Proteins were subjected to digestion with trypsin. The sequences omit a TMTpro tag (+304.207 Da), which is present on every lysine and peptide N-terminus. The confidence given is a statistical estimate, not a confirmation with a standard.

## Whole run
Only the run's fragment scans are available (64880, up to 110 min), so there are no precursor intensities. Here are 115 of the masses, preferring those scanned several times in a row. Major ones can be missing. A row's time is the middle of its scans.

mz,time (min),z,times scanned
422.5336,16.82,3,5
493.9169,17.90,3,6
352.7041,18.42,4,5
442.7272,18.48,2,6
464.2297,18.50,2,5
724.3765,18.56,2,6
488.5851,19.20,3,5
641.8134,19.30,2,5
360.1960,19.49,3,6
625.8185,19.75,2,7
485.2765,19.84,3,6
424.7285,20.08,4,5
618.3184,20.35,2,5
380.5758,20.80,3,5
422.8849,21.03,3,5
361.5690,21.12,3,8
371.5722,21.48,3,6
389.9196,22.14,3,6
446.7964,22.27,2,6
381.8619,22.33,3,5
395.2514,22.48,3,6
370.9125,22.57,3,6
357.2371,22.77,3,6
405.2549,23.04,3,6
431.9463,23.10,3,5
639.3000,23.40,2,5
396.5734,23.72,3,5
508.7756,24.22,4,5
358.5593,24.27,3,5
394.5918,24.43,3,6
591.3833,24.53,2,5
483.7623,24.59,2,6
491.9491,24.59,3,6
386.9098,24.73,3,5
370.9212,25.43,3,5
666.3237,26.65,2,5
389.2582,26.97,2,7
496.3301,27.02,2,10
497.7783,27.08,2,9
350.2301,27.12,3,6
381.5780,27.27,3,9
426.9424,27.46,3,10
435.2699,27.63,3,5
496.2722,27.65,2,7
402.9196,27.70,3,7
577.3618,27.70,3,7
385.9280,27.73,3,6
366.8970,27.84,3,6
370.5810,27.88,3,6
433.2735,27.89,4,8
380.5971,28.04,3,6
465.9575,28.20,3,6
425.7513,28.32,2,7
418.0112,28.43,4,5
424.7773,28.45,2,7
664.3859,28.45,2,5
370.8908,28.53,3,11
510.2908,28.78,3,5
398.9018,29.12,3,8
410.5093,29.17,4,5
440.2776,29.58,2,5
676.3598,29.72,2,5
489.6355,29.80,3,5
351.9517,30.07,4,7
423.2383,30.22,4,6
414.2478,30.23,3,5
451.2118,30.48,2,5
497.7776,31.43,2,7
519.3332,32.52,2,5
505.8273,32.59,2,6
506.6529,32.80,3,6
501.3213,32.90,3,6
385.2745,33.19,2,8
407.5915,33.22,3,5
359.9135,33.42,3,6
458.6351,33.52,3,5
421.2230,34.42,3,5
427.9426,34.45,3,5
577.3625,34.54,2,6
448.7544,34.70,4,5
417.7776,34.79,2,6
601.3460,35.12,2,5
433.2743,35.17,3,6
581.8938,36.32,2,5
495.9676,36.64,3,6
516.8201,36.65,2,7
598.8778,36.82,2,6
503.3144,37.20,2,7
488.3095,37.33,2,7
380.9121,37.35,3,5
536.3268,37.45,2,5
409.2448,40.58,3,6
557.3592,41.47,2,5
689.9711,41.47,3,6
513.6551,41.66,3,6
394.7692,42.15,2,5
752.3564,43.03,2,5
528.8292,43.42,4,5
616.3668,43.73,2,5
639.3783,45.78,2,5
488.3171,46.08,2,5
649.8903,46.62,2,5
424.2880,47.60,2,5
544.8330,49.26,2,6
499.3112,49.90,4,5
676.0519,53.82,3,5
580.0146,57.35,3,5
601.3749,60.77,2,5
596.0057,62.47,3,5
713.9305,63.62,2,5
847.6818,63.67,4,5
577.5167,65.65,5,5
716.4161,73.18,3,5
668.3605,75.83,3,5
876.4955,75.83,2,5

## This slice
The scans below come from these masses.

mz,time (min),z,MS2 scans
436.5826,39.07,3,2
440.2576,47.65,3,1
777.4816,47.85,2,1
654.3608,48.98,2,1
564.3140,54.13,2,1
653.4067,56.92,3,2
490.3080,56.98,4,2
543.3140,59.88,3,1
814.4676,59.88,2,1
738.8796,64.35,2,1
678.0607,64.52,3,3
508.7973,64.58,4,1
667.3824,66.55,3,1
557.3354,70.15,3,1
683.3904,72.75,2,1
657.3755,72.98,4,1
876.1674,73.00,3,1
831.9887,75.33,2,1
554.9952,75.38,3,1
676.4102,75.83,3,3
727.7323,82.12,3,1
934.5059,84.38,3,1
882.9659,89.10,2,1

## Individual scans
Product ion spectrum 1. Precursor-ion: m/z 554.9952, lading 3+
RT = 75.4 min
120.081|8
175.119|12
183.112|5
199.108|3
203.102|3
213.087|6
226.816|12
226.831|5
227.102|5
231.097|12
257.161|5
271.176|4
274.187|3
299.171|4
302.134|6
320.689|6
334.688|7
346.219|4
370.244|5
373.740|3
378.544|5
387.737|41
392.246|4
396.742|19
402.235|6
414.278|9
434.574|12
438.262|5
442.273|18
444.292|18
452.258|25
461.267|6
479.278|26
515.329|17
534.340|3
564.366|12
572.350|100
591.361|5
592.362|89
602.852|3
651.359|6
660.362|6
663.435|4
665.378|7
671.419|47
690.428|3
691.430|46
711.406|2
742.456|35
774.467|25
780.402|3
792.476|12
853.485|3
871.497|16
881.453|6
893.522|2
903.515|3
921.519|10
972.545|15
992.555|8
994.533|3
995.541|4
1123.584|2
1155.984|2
Peaks accounted for:
m/z 175.119: y1 +R
m/z 274.187: y2 +V
m/z 444.292: y4 +GL
m/z 515.329: y5 +A
m/z 572.350: y6 +G
m/z 671.419: y7 +V
m/z 742.456: y8 +A
m/z 871.497: y9 +E
m/z 972.545: y10 +T
m/z 392.246: b1 +S
m/z 479.278: b2 +S
m/z 592.362: b3 +L
m/z 691.430: b4 +V
m/z 792.476: b5 +T
m/z 921.519: b6 +E
m/z 992.555: b7 +A
m/z 257.161: y2-NH3
m/z 370.244: y3-NH3
m/z 853.485: y9-H2O
m/z 461.267: b2-H2O
m/z 774.467: b5-H2O
m/z 903.515: b6-H2O
m/z 564.366: a3
m/z 663.435: a4
m/z 893.522: a6
m/z 203.102: TE-CO internal
m/z 213.087: TE-H2O internal
m/z 231.097: TE internal
m/z 299.171: AVGA internal
m/z 302.134: TEA internal
What it could be:
1) SSLVTEAVGAGLVR 99%
Apparently also in the isolation window: HPELTDMVIFR, 3+, precursor 554.64. Ions: y4 534.340, y5 665.378, y6 780.402, y7 881.453, y8 994.533, y9 1123.584

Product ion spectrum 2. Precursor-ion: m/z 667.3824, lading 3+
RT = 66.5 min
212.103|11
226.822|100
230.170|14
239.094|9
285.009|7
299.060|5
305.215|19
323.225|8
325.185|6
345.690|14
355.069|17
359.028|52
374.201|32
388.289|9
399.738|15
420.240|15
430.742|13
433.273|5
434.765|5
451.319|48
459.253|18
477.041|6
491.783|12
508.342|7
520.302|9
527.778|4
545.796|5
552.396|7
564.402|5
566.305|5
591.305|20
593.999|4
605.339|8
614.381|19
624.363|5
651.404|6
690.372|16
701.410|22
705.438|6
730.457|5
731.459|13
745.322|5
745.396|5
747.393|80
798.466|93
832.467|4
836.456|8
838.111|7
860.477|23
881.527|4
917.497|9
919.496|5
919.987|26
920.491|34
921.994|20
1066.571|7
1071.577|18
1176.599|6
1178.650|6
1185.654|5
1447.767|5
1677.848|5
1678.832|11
Peaks accounted for:
m/z 451.319: y1 +K
m/z 614.381: y2 +Y
m/z 701.410: y3 +S
m/z 798.466: y4 +P
m/z 399.738: y4(2+)
m/z 420.240: b1 +N(deam)
m/z 591.305: b3 +GN
m/z 690.372: b4 +V
m/z 747.393: b5 +G
m/z 860.477: b6 +I
m/z 917.497: b7 +G
m/z 459.253: b2-H2O
m/z 1071.577: b9-H2O
m/z 305.215: tag ion
What it could be:
1) N(deam)GNVGIGATIPSYK 98%

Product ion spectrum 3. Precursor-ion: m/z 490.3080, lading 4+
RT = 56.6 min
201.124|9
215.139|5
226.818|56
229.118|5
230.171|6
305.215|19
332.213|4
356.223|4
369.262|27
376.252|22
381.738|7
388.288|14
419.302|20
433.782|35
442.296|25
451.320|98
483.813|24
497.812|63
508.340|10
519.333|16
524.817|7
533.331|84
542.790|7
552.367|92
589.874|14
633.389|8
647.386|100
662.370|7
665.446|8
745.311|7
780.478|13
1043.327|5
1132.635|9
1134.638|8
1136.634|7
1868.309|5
Peaks accounted for:
m/z 451.320: y1 +K
m/z 552.367: y2 +T
m/z 665.446: y3 +I
m/z 780.478: y4 +D
m/z 369.262: b1(2+) +K
m/z 433.782: b2(2+) +E
m/z 497.812: b3(2+) +Q
m/z 533.331: b4(2+) +A
m/z 589.874: b5(2+) +L
m/z 647.386: b6(2+) +D
m/z 381.738: y4-H2O(2+)
m/z 524.817: b4-NH3(2+)
m/z 201.124: LD-CO internal
m/z 215.139: IT internal
m/z 229.118: LD internal
m/z 305.215: tag ion
What it could be:
1) KEQALDITK 50%
2) KEQALDLTK 50%

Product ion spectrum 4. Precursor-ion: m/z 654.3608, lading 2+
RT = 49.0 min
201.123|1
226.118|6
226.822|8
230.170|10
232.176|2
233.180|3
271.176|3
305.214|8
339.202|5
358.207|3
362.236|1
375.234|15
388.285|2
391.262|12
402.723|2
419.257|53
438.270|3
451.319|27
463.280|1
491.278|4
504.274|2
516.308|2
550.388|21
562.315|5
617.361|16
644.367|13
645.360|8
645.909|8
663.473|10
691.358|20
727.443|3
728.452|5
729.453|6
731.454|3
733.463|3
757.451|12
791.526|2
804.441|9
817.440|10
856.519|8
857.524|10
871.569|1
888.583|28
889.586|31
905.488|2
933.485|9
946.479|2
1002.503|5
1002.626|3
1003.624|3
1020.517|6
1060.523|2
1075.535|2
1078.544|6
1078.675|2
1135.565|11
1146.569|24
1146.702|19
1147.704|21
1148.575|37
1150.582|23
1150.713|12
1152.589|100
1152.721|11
Peaks accounted for:
m/z 375.234: y3 +SIR
m/z 504.274: y4 +E
m/z 617.361: y5 +I
m/z 817.440: y7 +AE
m/z 946.479: y8 +E
m/z 362.236: b1 +G
m/z 491.278: b2 +E
m/z 562.315: b3 +A
m/z 691.358: b4 +E
m/z 804.441: b5 +I
m/z 933.485: b6 +E
m/z 1020.517: b7 +S
m/z 271.176: y2-NH3
m/z 358.207: y3-NH3
m/z 1002.503: b7-H2O
m/z 463.280: a2
m/z 905.488: a6
m/z 645.360: precursor-H2O(2+)
m/z 305.214: tag ion
What it could be:
1) GEAEIESIR 99%

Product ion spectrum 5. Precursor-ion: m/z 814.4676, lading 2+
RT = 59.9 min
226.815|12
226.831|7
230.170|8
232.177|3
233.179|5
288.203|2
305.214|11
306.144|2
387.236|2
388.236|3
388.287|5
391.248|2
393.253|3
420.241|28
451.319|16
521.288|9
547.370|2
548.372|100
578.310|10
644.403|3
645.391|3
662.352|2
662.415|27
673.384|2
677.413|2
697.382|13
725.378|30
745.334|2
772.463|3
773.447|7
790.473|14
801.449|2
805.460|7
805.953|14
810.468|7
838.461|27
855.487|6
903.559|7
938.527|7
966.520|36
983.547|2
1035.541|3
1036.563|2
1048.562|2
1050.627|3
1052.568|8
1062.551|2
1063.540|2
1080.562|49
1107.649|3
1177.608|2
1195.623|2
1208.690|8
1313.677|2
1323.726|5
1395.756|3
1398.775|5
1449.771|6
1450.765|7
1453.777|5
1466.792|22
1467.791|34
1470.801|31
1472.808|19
Peaks accounted for:
m/z 451.319: y1 +K
m/z 548.372: y2 +P
m/z 662.415: y3 +N
m/z 790.473: y4 +Q
m/z 903.559: y5 +L
m/z 1050.627: y6 +F
m/z 1107.649: y7 +G
m/z 1208.690: y8 +T
m/z 420.241: b1 +D
m/z 521.288: b2 +T
m/z 578.310: b3 +G
m/z 725.378: b4 +F
m/z 838.461: b5 +L
m/z 966.520: b6 +Q
m/z 1080.562: b7 +N
m/z 1177.608: b8 +P
m/z 644.403: y3-H2O
m/z 645.391: y3-NH3
m/z 772.463: y4-H2O
m/z 773.447: y4-NH3
m/z 1062.551: b7-H2O
m/z 1063.540: b7-NH3
m/z 697.382: a4
m/z 810.468: a5
m/z 938.527: a6
m/z 1052.568: a7
m/z 805.460: precursor-H2O(2+)
m/z 805.953: precursor-NH3(2+)
m/z 306.144: TGF internal
m/z 305.214: tag ion
What it could be:
1) DTGFLQNPK 99%

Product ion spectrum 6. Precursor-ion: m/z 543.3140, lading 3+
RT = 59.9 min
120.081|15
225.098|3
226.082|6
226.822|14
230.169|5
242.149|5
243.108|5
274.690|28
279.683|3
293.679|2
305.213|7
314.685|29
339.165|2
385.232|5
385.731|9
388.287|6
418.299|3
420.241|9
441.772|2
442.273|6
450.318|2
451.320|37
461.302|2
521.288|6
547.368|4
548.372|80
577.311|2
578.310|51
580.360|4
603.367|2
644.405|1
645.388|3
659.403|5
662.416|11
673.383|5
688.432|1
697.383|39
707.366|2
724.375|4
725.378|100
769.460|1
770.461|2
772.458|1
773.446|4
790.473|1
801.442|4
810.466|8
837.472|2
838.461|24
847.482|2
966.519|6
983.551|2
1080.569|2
Same neutral mass as scan 5, at another charge and at about the same time. Recurring here: scan 5's b4, b5, b6, b7, y1, y2, y3 and y4.
Peaks accounted for:
m/z 451.320: y1 +K
m/z 548.372: y2 +P
m/z 274.690: y2(2+)
m/z 662.416: y3 +N
m/z 790.473: y4 +Q
m/z 420.241: b1 +D
m/z 521.288: b2 +T
m/z 578.310: b3 +G
m/z 725.378: b4 +F
m/z 838.461: b5 +L
m/z 966.519: b6 +Q
m/z 1080.569: b7 +N
m/z 644.405: y3-H2O
m/z 645.388: y3-NH3
m/z 772.458: y4-H2O
m/z 773.446: y4-NH3
m/z 707.366: b4-H2O
m/z 697.383: a4
m/z 810.466: a5
m/z 242.149: LQ internal
m/z 243.108: QN internal
m/z 120.081: immonium F
m/z 305.213: tag ion
What it could be:
1) DTGFLQNPK 99%

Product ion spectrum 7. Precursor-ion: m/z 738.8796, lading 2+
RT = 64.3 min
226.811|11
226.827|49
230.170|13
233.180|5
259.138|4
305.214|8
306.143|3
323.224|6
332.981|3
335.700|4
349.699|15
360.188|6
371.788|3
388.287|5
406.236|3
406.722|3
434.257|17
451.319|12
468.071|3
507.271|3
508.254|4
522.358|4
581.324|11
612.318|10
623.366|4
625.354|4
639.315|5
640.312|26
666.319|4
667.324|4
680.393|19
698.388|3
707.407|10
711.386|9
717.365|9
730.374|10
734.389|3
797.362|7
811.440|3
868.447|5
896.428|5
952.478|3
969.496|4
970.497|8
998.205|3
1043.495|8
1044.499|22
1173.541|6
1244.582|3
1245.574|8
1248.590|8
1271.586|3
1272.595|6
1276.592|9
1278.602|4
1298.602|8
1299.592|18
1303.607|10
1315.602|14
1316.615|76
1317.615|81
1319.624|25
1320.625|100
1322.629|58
Peaks accounted for:
m/z 508.254: y4
m/z 666.319: y6 +GT
m/z 797.362: y7 +M
m/z 896.428: y8 +V
m/z 1043.495: y9 +F
m/z 434.257: b1 +E
m/z 581.324: b2 +F
m/z 680.393: b3 +V
m/z 811.440: b4 +M
m/z 868.447: b5 +G
m/z 969.496: b6 +T
m/z 259.138: y2-NH3
m/z 360.188: y3-NH3
m/z 730.374: precursor-NH3(2+)
m/z 305.214: tag ion
What it could be:
1) EFVMGTMTTR 90%

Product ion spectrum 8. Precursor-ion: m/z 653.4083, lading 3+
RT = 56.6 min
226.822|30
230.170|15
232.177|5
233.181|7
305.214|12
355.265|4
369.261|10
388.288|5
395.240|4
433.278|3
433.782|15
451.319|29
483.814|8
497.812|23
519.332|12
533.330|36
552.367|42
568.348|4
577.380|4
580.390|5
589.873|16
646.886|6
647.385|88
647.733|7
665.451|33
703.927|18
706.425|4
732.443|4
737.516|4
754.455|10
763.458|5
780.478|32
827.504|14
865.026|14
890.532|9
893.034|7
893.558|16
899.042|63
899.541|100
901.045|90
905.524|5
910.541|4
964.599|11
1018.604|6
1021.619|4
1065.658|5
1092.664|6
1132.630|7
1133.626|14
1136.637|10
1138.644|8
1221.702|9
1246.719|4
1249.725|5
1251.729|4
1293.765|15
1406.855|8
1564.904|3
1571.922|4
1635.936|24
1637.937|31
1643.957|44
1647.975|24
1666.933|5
Peaks accounted for:
m/z 451.319: y1 +K
m/z 552.367: y2 +T
m/z 665.451: y3 +I
m/z 780.478: y4 +D
m/z 893.558: y5 +L
m/z 964.599: y6 +A
m/z 1092.664: y7 +Q
m/z 1221.702: y8 +E
m/z 737.516: b1 +K
m/z 369.261: b1(2+)
m/z 433.782: b2(2+) +E
m/z 497.812: b3(2+) +Q
m/z 1065.658: b4 +A
m/z 533.330: b4(2+)
m/z 589.873: b5(2+) +L
m/z 1293.765: b6 +D
m/z 647.385: b6(2+)
m/z 1406.855: b7 +I
m/z 703.927: b7(2+)
m/z 754.455: b8(2+) +T
m/z 763.458: y4-NH3
m/z 647.733: precursor-NH3(3+)
m/z 305.214: tag ion
What it could be:
1) KEQALDITK 50%
2) KEQALDLTK 50%

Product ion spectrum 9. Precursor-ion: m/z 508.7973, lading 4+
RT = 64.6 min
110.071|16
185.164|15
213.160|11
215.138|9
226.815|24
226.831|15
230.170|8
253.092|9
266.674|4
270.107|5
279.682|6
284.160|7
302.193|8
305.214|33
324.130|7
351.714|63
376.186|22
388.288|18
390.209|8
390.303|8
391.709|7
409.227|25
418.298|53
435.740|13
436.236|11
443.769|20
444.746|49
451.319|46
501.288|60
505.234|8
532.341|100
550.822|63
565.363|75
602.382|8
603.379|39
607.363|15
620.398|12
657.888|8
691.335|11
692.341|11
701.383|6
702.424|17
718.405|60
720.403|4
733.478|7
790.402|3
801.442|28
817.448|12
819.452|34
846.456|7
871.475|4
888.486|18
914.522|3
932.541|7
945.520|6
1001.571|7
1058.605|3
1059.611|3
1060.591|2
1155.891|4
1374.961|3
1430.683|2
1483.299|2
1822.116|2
Peaks accounted for:
m/z 451.319: y1 +K
m/z 565.363: y2 +N
m/z 702.424: y3 +H
m/z 351.714: y3(2+)
m/z 817.448: y4 +D
m/z 409.227: y4(2+)
m/z 888.486: y5 +A
m/z 444.746: y5(2+)
m/z 1001.571: y6 +I
m/z 501.288: y6(2+)
m/z 550.822: y7(2+) +V
m/z 607.363: y8(2+) +L
m/z 657.888: y9(2+) +T
m/z 418.298: b1 +L
m/z 532.341: b2 +N
m/z 603.379: b3 +A
m/z 718.405: b4 +D
m/z 819.452: b5 +T
m/z 932.541: b6 +L
m/z 435.740: y5-H2O(2+)
m/z 436.236: y5-NH3(2+)
m/z 701.383: b4-NH3
m/z 801.442: b5-H2O
m/z 914.522: b6-H2O
m/z 390.303: a1
m/z 185.164: LV-CO internal
m/z 213.160: LV internal
m/z 215.138: TL internal
m/z 253.092: DH internal
m/z 324.130: ADH internal
m/z 110.071: immonium H
m/z 305.214: tag ion
What it could be:
1) LNADTLVIADHNK 99%

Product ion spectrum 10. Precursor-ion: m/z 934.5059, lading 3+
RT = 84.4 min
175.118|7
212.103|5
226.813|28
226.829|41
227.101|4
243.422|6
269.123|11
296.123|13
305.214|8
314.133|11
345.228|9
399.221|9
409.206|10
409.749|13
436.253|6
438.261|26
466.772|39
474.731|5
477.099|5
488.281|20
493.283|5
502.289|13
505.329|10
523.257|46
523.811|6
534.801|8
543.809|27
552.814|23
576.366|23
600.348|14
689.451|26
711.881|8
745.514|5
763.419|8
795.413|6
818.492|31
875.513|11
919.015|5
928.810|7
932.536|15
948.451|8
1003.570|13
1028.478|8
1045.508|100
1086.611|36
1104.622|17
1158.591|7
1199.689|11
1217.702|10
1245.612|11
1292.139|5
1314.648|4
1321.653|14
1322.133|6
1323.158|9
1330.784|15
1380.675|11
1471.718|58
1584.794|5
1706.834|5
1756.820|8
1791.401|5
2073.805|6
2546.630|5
Peaks accounted for:
m/z 175.118: y1 +R
m/z 948.451: y9
m/z 474.731: y9(2+)
m/z 1045.508: y10 +P
m/z 523.257: y10(2+)
m/z 1158.591: y11 +L
m/z 1245.612: y12 +S
m/z 1471.718: y14 +PE
m/z 1584.794: y15 +L
m/z 505.329: b2 +TV
m/z 576.366: b3 +A
m/z 689.451: b4 +L
m/z 818.492: b5 +E
m/z 875.513: b6 +G
m/z 932.536: b7 +G
m/z 1003.570: b8 +A
m/z 1104.622: b9 +T
m/z 1217.702: b10 +I
m/z 1330.784: b11 +L
m/z 1028.478: y10-NH3
m/z 1086.611: b9-H2O
m/z 1199.689: b10-H2O
m/z 227.101: PE internal
m/z 296.123: PES-H2O internal
m/z 314.133: PES internal
m/z 305.214: tag ion
What it could be:
1) TVALEGGATILPESLPPM(ox)VNTASGR 85%

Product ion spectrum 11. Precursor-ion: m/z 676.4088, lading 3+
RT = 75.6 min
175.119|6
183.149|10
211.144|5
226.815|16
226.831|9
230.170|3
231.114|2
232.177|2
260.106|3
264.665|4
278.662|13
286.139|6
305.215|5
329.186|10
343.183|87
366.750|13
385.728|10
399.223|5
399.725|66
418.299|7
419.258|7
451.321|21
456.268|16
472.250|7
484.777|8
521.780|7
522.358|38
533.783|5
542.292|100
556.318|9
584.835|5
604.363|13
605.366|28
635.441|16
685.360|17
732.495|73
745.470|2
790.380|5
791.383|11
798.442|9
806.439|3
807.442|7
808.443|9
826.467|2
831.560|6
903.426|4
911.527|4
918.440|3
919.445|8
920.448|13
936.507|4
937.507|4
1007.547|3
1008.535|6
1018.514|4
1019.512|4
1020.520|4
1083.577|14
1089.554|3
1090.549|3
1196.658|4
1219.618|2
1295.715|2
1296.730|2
Peaks accounted for:
m/z 451.321: y1 +K
m/z 522.358: y2 +A
m/z 635.441: y3 +L
m/z 732.495: y4 +P
m/z 366.750: y4(2+)
m/z 831.560: y5 +V
m/z 419.258: b1 +N
m/z 556.318: b2 +H
m/z 278.662: b2(2+)
m/z 685.360: b3 +E
m/z 343.183: b3(2+)
m/z 798.442: b4 +I
m/z 399.725: b4(2+)
m/z 911.527: b5 +I
m/z 456.268: b5(2+)
m/z 484.777: b6(2+) +G
m/z 1083.577: b7 +D
m/z 542.292: b7(2+)
m/z 1196.658: b8 +I
m/z 533.783: b7-NH3(2+)
m/z 183.149: PL-CO internal
m/z 211.144: PL internal
m/z 286.139: IGD internal
m/z 399.223: IIGD internal
m/z 305.215: tag ion
What it could be:
1) NHEIIGDIVPLAK 99%

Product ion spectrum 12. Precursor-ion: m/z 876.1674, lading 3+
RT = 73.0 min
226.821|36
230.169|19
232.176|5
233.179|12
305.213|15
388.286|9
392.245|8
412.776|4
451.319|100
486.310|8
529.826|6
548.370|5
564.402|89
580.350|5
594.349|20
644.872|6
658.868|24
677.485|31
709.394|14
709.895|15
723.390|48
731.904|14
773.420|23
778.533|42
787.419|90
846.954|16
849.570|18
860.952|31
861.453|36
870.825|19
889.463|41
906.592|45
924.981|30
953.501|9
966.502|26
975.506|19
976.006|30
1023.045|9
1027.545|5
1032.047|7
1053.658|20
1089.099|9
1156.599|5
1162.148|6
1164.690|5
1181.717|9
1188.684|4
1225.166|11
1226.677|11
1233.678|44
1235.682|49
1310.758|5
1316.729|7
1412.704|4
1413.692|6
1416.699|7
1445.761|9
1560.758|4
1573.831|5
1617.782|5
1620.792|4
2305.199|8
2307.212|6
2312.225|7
Peaks accounted for:
m/z 451.319: y1 +K
m/z 564.402: y2 +I
m/z 677.485: y3 +I
m/z 778.533: y4 +T
m/z 849.570: y5 +A
m/z 906.592: y6 +G
m/z 1053.658: y7 +F
m/z 1181.717: y8 +Q
m/z 1310.758: y9 +E
m/z 392.245: b1 +S
m/z 412.776: b2(2+) +K
m/z 486.310: b3(2+) +F
m/z 529.826: b4(2+) +S
m/z 594.349: b5(2+) +E
m/z 1316.729: b6 +E
m/z 658.868: b6(2+)
m/z 1445.761: b7 +E
m/z 723.390: b7(2+)
m/z 1573.831: b8 +Q
m/z 787.419: b8(2+)
m/z 860.952: b9(2+) +F
m/z 889.463: b10(2+) +G
m/z 924.981: b11(2+) +A
m/z 975.506: b12(2+) +T
m/z 1032.047: b13(2+) +I
m/z 1164.690: y8-NH3
m/z 966.502: b12-H2O(2+)
m/z 1023.045: b13-H2O(2+)
m/z 305.213: tag ion
m/z 861.453: b9(2+) M+1
m/z 976.006: b12(2+) M+1
What it could be:
1) SKFSEEEQFGATIIK 99%

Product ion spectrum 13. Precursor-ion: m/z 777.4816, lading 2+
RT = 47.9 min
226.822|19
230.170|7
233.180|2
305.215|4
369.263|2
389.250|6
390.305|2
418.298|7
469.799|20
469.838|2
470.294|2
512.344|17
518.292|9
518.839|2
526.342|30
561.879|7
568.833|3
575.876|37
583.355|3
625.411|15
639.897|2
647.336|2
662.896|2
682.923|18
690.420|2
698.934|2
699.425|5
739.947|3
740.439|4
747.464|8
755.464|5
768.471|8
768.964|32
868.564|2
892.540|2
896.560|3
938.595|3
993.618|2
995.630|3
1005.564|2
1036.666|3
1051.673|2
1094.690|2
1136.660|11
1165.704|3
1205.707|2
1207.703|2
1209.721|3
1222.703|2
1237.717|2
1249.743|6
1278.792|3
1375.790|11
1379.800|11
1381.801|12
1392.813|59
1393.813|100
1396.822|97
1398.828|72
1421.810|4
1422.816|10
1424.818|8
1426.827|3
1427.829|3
Peaks accounted for:
m/z 389.250: y3 +ITR
m/z 518.292: y4 +E
m/z 647.336: y5 +E
m/z 1136.660: y7 +GK
m/z 568.833: y7(2+)
m/z 418.298: b1 +L
m/z 1036.666: b4 +GKE
m/z 518.839: b4(2+)
m/z 1165.704: b5 +E
m/z 583.355: b5(2+)
m/z 1278.792: b6 +I
m/z 639.897: b6(2+)
m/z 690.420: b7(2+) +T
m/z 390.305: a1
m/z 768.471: precursor-H2O(2+)
m/z 768.964: precursor-NH3(2+)
m/z 305.215: tag ion
What it could be:
1) LGKEEITR 90%

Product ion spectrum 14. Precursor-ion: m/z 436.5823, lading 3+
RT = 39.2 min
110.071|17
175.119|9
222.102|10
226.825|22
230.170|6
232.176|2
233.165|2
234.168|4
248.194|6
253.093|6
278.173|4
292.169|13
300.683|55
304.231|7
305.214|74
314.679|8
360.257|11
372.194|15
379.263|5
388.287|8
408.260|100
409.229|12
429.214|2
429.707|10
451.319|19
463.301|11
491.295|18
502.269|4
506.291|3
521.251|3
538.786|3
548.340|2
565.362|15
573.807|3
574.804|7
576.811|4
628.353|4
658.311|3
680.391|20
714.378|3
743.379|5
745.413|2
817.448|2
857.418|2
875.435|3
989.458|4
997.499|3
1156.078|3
Peaks accounted for: no assignments
What it could be: no peptide assigned

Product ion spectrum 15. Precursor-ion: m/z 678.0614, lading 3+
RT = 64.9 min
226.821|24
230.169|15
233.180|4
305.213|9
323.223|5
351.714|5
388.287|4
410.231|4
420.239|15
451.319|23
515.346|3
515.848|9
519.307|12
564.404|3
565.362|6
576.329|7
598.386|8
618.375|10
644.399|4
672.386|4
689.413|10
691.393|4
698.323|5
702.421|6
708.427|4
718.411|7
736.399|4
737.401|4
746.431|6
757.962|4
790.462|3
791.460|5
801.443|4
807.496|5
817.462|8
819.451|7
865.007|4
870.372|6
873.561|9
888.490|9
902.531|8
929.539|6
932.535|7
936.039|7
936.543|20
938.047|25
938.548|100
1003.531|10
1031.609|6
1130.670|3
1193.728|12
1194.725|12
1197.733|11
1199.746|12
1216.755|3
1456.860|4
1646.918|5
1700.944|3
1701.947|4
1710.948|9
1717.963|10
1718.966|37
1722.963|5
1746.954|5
The same neutral mass as scan 9, at another charge and at about the same time. Shared peaks include scan 9's b4, b5, b6, y1, y2, y3, y3(2+) and y5.
Peaks accounted for:
m/z 451.319: y1 +K
m/z 565.362: y2 +N
m/z 702.421: y3 +H
m/z 351.714: y3(2+)
m/z 888.490: y5 +AD
m/z 718.411: b4
m/z 819.451: b5 +T
m/z 932.535: b6 +L
m/z 1031.609: b7 +V
m/z 801.443: b5-H2O
m/z 1197.733: b9-H2O
m/z 791.460: a5
m/z 672.386: precursor-NH3(3+)
m/z 305.213: tag ion
What it could be:
1) LNADTLVIADHNK 99%

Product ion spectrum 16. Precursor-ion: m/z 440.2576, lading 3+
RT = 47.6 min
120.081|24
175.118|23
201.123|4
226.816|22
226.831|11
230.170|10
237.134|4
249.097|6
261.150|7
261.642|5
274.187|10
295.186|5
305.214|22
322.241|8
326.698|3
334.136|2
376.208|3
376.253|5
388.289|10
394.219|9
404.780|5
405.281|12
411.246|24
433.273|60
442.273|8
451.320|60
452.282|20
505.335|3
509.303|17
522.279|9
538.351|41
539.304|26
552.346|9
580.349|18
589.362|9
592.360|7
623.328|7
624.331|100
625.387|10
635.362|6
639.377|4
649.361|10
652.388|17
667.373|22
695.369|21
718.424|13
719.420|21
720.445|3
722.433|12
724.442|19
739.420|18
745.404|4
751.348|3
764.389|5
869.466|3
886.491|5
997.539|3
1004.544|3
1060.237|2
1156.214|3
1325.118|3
Peaks accounted for:
m/z 175.118: y1 +R
m/z 274.187: y2 +V
m/z 411.246: y3 +H
m/z 539.304: y4 +Q
m/z 652.388: y5 +L
m/z 326.698: y5(2+)
m/z 739.420: y6 +S
m/z 886.491: y7 +F
m/z 433.273: b1 +Q
m/z 667.373: b3 +FS
m/z 394.219: y3-NH3
m/z 522.279: y4-NH3
m/z 261.642: y4-NH3(2+)
m/z 635.362: y5-NH3
m/z 869.466: y7-NH3
m/z 649.361: b3-H2O
m/z 405.281: a1
m/z 552.346: a2
m/z 639.377: a3
m/z 120.081: immonium F
m/z 305.214: tag ion
What it could be:
1) QFSLQHVR 99%

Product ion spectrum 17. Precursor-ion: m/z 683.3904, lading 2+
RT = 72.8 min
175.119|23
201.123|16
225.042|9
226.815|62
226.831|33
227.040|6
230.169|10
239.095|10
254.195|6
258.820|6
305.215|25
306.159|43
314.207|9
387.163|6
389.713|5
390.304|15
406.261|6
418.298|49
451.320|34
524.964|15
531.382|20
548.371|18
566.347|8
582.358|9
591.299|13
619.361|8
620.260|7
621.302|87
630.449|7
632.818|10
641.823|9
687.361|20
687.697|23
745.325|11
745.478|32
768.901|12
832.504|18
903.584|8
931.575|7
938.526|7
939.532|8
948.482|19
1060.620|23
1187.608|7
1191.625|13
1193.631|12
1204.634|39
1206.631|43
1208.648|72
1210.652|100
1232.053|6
Peaks accounted for:
m/z 175.119: y1 +R
m/z 306.159: y2 +M
m/z 621.302: y5 +SVE
m/z 948.482: y8 +LVD
m/z 418.298: b1 +L
m/z 531.382: b2 +L
m/z 630.449: b3 +V
m/z 745.478: b4 +D
m/z 832.504: b5 +S
m/z 931.575: b6 +V
m/z 1060.620: b7 +E
m/z 390.304: a1
m/z 903.584: a6
m/z 305.215: tag ion
What it could be:
1) LLVDSVEMR 99%

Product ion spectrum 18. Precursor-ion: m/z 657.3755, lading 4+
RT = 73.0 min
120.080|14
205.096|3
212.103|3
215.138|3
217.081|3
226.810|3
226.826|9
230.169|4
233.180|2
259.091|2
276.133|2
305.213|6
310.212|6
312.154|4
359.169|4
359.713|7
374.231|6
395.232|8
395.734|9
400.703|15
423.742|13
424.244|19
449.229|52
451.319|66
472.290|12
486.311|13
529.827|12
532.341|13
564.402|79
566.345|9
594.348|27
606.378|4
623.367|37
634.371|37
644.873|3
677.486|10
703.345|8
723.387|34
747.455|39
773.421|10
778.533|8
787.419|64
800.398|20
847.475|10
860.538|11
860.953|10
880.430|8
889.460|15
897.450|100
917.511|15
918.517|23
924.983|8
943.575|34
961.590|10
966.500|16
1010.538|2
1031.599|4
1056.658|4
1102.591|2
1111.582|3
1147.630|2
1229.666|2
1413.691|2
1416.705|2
The same neutral mass as scan 12, at another charge and at about the same time. Recurring here: scan 12's b8(2+), b9(2+), b10(2+), b11(2+), y1, y2, y3 and y4.
Peaks accounted for:
m/z 451.319: y1 +K
m/z 564.402: y2 +I
m/z 677.486: y3 +I
m/z 778.533: y4 +T
m/z 486.311: b3(2+) +SKF
m/z 529.827: b4(2+) +S
m/z 594.348: b5(2+) +E
m/z 723.387: b7(2+) +EE
m/z 787.419: b8(2+) +Q
m/z 860.953: b9(2+) +F
m/z 889.460: b10(2+) +G
m/z 924.983: b11(2+) +A
m/z 966.500: b12-H2O(2+)
m/z 276.133: FGA internal
m/z 120.080: immonium F
m/z 305.213: tag ion
What it could be:
1) SKFSEEEQFGATIIK 99%
Apparently also in the isolation window: ESILLTIPPGSQAGQR, 3+, precursor 657.71. Ions: b3 634.371, y7 703.345, b4 747.455, y8 800.398, b5 860.538, y9 897.450, b6 961.590, y10 1010.538, y11 1111.582

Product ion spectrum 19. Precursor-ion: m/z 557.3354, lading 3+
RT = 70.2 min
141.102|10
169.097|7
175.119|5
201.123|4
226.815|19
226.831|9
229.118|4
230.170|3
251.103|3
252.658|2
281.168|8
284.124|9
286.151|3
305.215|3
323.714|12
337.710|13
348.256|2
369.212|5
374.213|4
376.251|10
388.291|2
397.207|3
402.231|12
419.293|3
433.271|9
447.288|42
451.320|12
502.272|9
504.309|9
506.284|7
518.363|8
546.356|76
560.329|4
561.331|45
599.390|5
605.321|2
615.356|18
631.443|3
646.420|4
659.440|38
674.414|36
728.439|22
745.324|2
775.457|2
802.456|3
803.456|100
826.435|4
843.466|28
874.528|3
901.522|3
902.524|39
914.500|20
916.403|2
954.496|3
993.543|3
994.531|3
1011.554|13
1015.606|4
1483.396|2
Peaks accounted for:
m/z 451.320: y1 +K
m/z 376.251: b1 +A
m/z 504.309: b2 +Q
m/z 561.331: b3 +G
m/z 674.414: b4 +L
m/z 803.456: b5 +E
m/z 348.256: a1
m/z 646.420: a4
m/z 775.457: a5
m/z 305.215: tag ion
What it could be:
1) AQGLEIM(ox)RK 99%

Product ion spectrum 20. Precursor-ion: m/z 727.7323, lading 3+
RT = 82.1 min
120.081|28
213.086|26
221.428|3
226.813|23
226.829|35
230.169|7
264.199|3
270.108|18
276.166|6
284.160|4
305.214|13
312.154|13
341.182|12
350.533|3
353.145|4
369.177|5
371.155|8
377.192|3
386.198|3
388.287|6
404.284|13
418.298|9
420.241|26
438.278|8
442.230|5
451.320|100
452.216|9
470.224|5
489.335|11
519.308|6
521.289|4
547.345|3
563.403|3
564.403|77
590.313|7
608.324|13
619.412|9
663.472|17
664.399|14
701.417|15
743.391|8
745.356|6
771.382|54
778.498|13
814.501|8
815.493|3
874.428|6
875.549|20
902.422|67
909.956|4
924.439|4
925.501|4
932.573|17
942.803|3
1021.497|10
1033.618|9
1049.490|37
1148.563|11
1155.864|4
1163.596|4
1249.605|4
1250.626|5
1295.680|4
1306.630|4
Peaks accounted for:
m/z 451.320: y1 +K
m/z 564.403: y2 +I
m/z 663.472: y3 +V
m/z 778.498: y4 +D
m/z 875.549: y5 +P
m/z 438.278: y5(2+)
m/z 932.573: y6 +G
m/z 1033.618: y7 +T
m/z 420.241: b1 +N(deam)
m/z 521.289: b2 +T
m/z 608.324: b3 +S
m/z 771.382: b4 +Y
m/z 902.422: b5 +M
m/z 1049.490: b6 +F
m/z 1148.563: b7 +V
m/z 1249.605: b8 +T
m/z 1306.630: b9 +G
m/z 590.313: b3-H2O
m/z 743.391: a4
m/z 874.428: a5
m/z 1021.497: a6
m/z 213.086: PD internal
m/z 270.108: GPD internal
m/z 312.154: PDV internal
m/z 369.177: GPDV internal
m/z 371.155: TGPD internal
m/z 120.081: immonium F
m/z 305.214: tag ion
What it could be:
1) N(deam)TSYMFVTGPDVIK 99%

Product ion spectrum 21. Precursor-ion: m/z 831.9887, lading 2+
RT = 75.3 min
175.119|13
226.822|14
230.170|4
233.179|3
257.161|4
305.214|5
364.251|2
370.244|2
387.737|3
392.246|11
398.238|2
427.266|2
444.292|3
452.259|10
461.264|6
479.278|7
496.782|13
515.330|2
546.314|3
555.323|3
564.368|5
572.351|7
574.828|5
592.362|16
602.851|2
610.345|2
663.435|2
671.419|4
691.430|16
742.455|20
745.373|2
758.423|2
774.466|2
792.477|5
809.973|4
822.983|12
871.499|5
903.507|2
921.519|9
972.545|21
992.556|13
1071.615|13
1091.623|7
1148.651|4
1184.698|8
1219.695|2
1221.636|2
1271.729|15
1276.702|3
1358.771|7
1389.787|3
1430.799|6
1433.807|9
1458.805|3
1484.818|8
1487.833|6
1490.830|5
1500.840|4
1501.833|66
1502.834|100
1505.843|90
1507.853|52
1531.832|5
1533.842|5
The same neutral mass as scan 1, in a different charge state and at about the same time. Recurring here: that scan's y1, y4, y5, y6, y7, y8, y9 and y10.
Peaks accounted for:
m/z 175.119: y1 +R
m/z 444.292: y4 +GLV
m/z 515.330: y5 +A
m/z 572.351: y6 +G
m/z 671.419: y7 +V
m/z 742.455: y8 +A
m/z 871.499: y9 +E
m/z 972.545: y10 +T
m/z 1071.615: y11 +V
m/z 1184.698: y12 +L
m/z 1271.729: y13 +S
m/z 392.246: b1 +S
m/z 479.278: b2 +S
m/z 592.362: b3 +L
m/z 691.430: b4 +V
m/z 792.477: b5 +T
m/z 921.519: b6 +E
m/z 992.556: b7 +A
m/z 1091.623: b8 +V
m/z 1148.651: b9 +G
m/z 1219.695: b10 +A
m/z 1276.702: b11 +G
m/z 1389.787: b12 +L
m/z 257.161: y2-NH3
m/z 370.244: y3-NH3
m/z 427.266: y4-NH3
m/z 555.323: y6-NH3
m/z 461.264: b2-H2O
m/z 774.466: b5-H2O
m/z 903.507: b6-H2O
m/z 364.251: a1
m/z 564.368: a3
m/z 663.435: a4
m/z 822.983: precursor-H2O(2+)
m/z 305.214: tag ion
What it could be:
1) SSLVTEAVGAGLVR 99%

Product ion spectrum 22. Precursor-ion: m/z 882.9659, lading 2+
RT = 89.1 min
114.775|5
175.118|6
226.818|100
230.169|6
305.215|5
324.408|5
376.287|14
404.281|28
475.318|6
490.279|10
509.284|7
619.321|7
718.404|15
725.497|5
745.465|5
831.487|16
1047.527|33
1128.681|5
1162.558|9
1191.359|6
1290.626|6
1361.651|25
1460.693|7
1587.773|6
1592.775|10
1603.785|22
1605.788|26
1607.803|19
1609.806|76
Peaks accounted for:
m/z 175.118: y1 +R
m/z 490.279: y4 +LMA
m/z 619.321: y5 +E
m/z 1047.527: y8 +LWE
m/z 1162.558: y9 +D
m/z 1361.651: y12 +AGA
m/z 404.281: b1 +V
m/z 475.318: b2 +A
m/z 718.404: b5 +GAD
m/z 831.487: b6 +L
m/z 376.287: a1
m/z 305.215: tag ion
What it could be:
1) VAGADLWEELMAR 99%

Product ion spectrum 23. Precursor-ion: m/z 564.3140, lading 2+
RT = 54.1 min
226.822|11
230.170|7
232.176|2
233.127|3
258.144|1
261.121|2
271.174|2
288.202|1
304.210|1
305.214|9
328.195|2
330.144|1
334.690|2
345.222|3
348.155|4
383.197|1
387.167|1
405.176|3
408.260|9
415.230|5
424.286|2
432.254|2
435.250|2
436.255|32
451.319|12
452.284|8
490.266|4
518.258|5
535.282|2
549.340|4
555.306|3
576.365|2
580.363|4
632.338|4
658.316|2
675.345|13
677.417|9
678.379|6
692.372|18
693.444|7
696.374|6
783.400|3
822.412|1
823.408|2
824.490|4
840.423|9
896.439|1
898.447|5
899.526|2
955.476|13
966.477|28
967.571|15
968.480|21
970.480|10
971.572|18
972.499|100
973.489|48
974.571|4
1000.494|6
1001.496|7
Peaks accounted for:
m/z 288.202: y2 +LR
m/z 345.222: y3 +G
m/z 432.254: y4 +S
m/z 692.372: y6 +PY
m/z 436.255: b1 +M
m/z 696.374: b3 +PY
m/z 783.400: b4 +S
m/z 840.423: b5 +G
m/z 271.174: y2-NH3
m/z 328.195: y3-NH3
m/z 415.230: y4-NH3
m/z 675.345: y6-NH3
m/z 822.412: b5-H2O
m/z 408.260: a1
m/z 555.306: precursor-H2O(2+)
m/z 258.144: SGL internal
m/z 330.144: PYS-H2O internal
m/z 348.155: PYS internal
m/z 405.176: PYSG internal
m/z 518.258: PYSGL internal
m/z 305.214: tag ion
What it could be:
1) MPYSGLR 99%

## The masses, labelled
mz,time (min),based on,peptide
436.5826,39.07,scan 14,not assigned
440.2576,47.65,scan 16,QFSLQHVR
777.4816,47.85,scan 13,LGKEEITR
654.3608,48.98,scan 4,GEAEIESIR
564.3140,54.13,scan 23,MPYSGLR
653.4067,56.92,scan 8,KEQALDITK (I or L uncertain)
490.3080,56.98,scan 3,KEQALDITK (I or L uncertain)
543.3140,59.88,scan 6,DTGFLQNPK
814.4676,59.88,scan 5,DTGFLQNPK
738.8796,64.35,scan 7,EFVMGTMTTR
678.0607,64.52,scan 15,LNADTLVIADHNK
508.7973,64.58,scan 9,LNADTLVIADHNK
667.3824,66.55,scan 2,N(deam)GNVGIGATIPSYK
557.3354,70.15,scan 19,AQGLEIM(ox)RK
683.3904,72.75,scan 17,LLVDSVEMR
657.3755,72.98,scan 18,SKFSEEEQFGATIIK
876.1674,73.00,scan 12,SKFSEEEQFGATIIK
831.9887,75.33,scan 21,SSLVTEAVGAGLVR
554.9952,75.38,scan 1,SSLVTEAVGAGLVR
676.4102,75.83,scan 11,NHEIIGDIVPLAK
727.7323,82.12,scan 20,N(deam)TSYMFVTGPDVIK
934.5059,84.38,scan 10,TVALEGGATILPESLPPM(ox)VNTASGR
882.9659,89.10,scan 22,VAGADLWEELMAR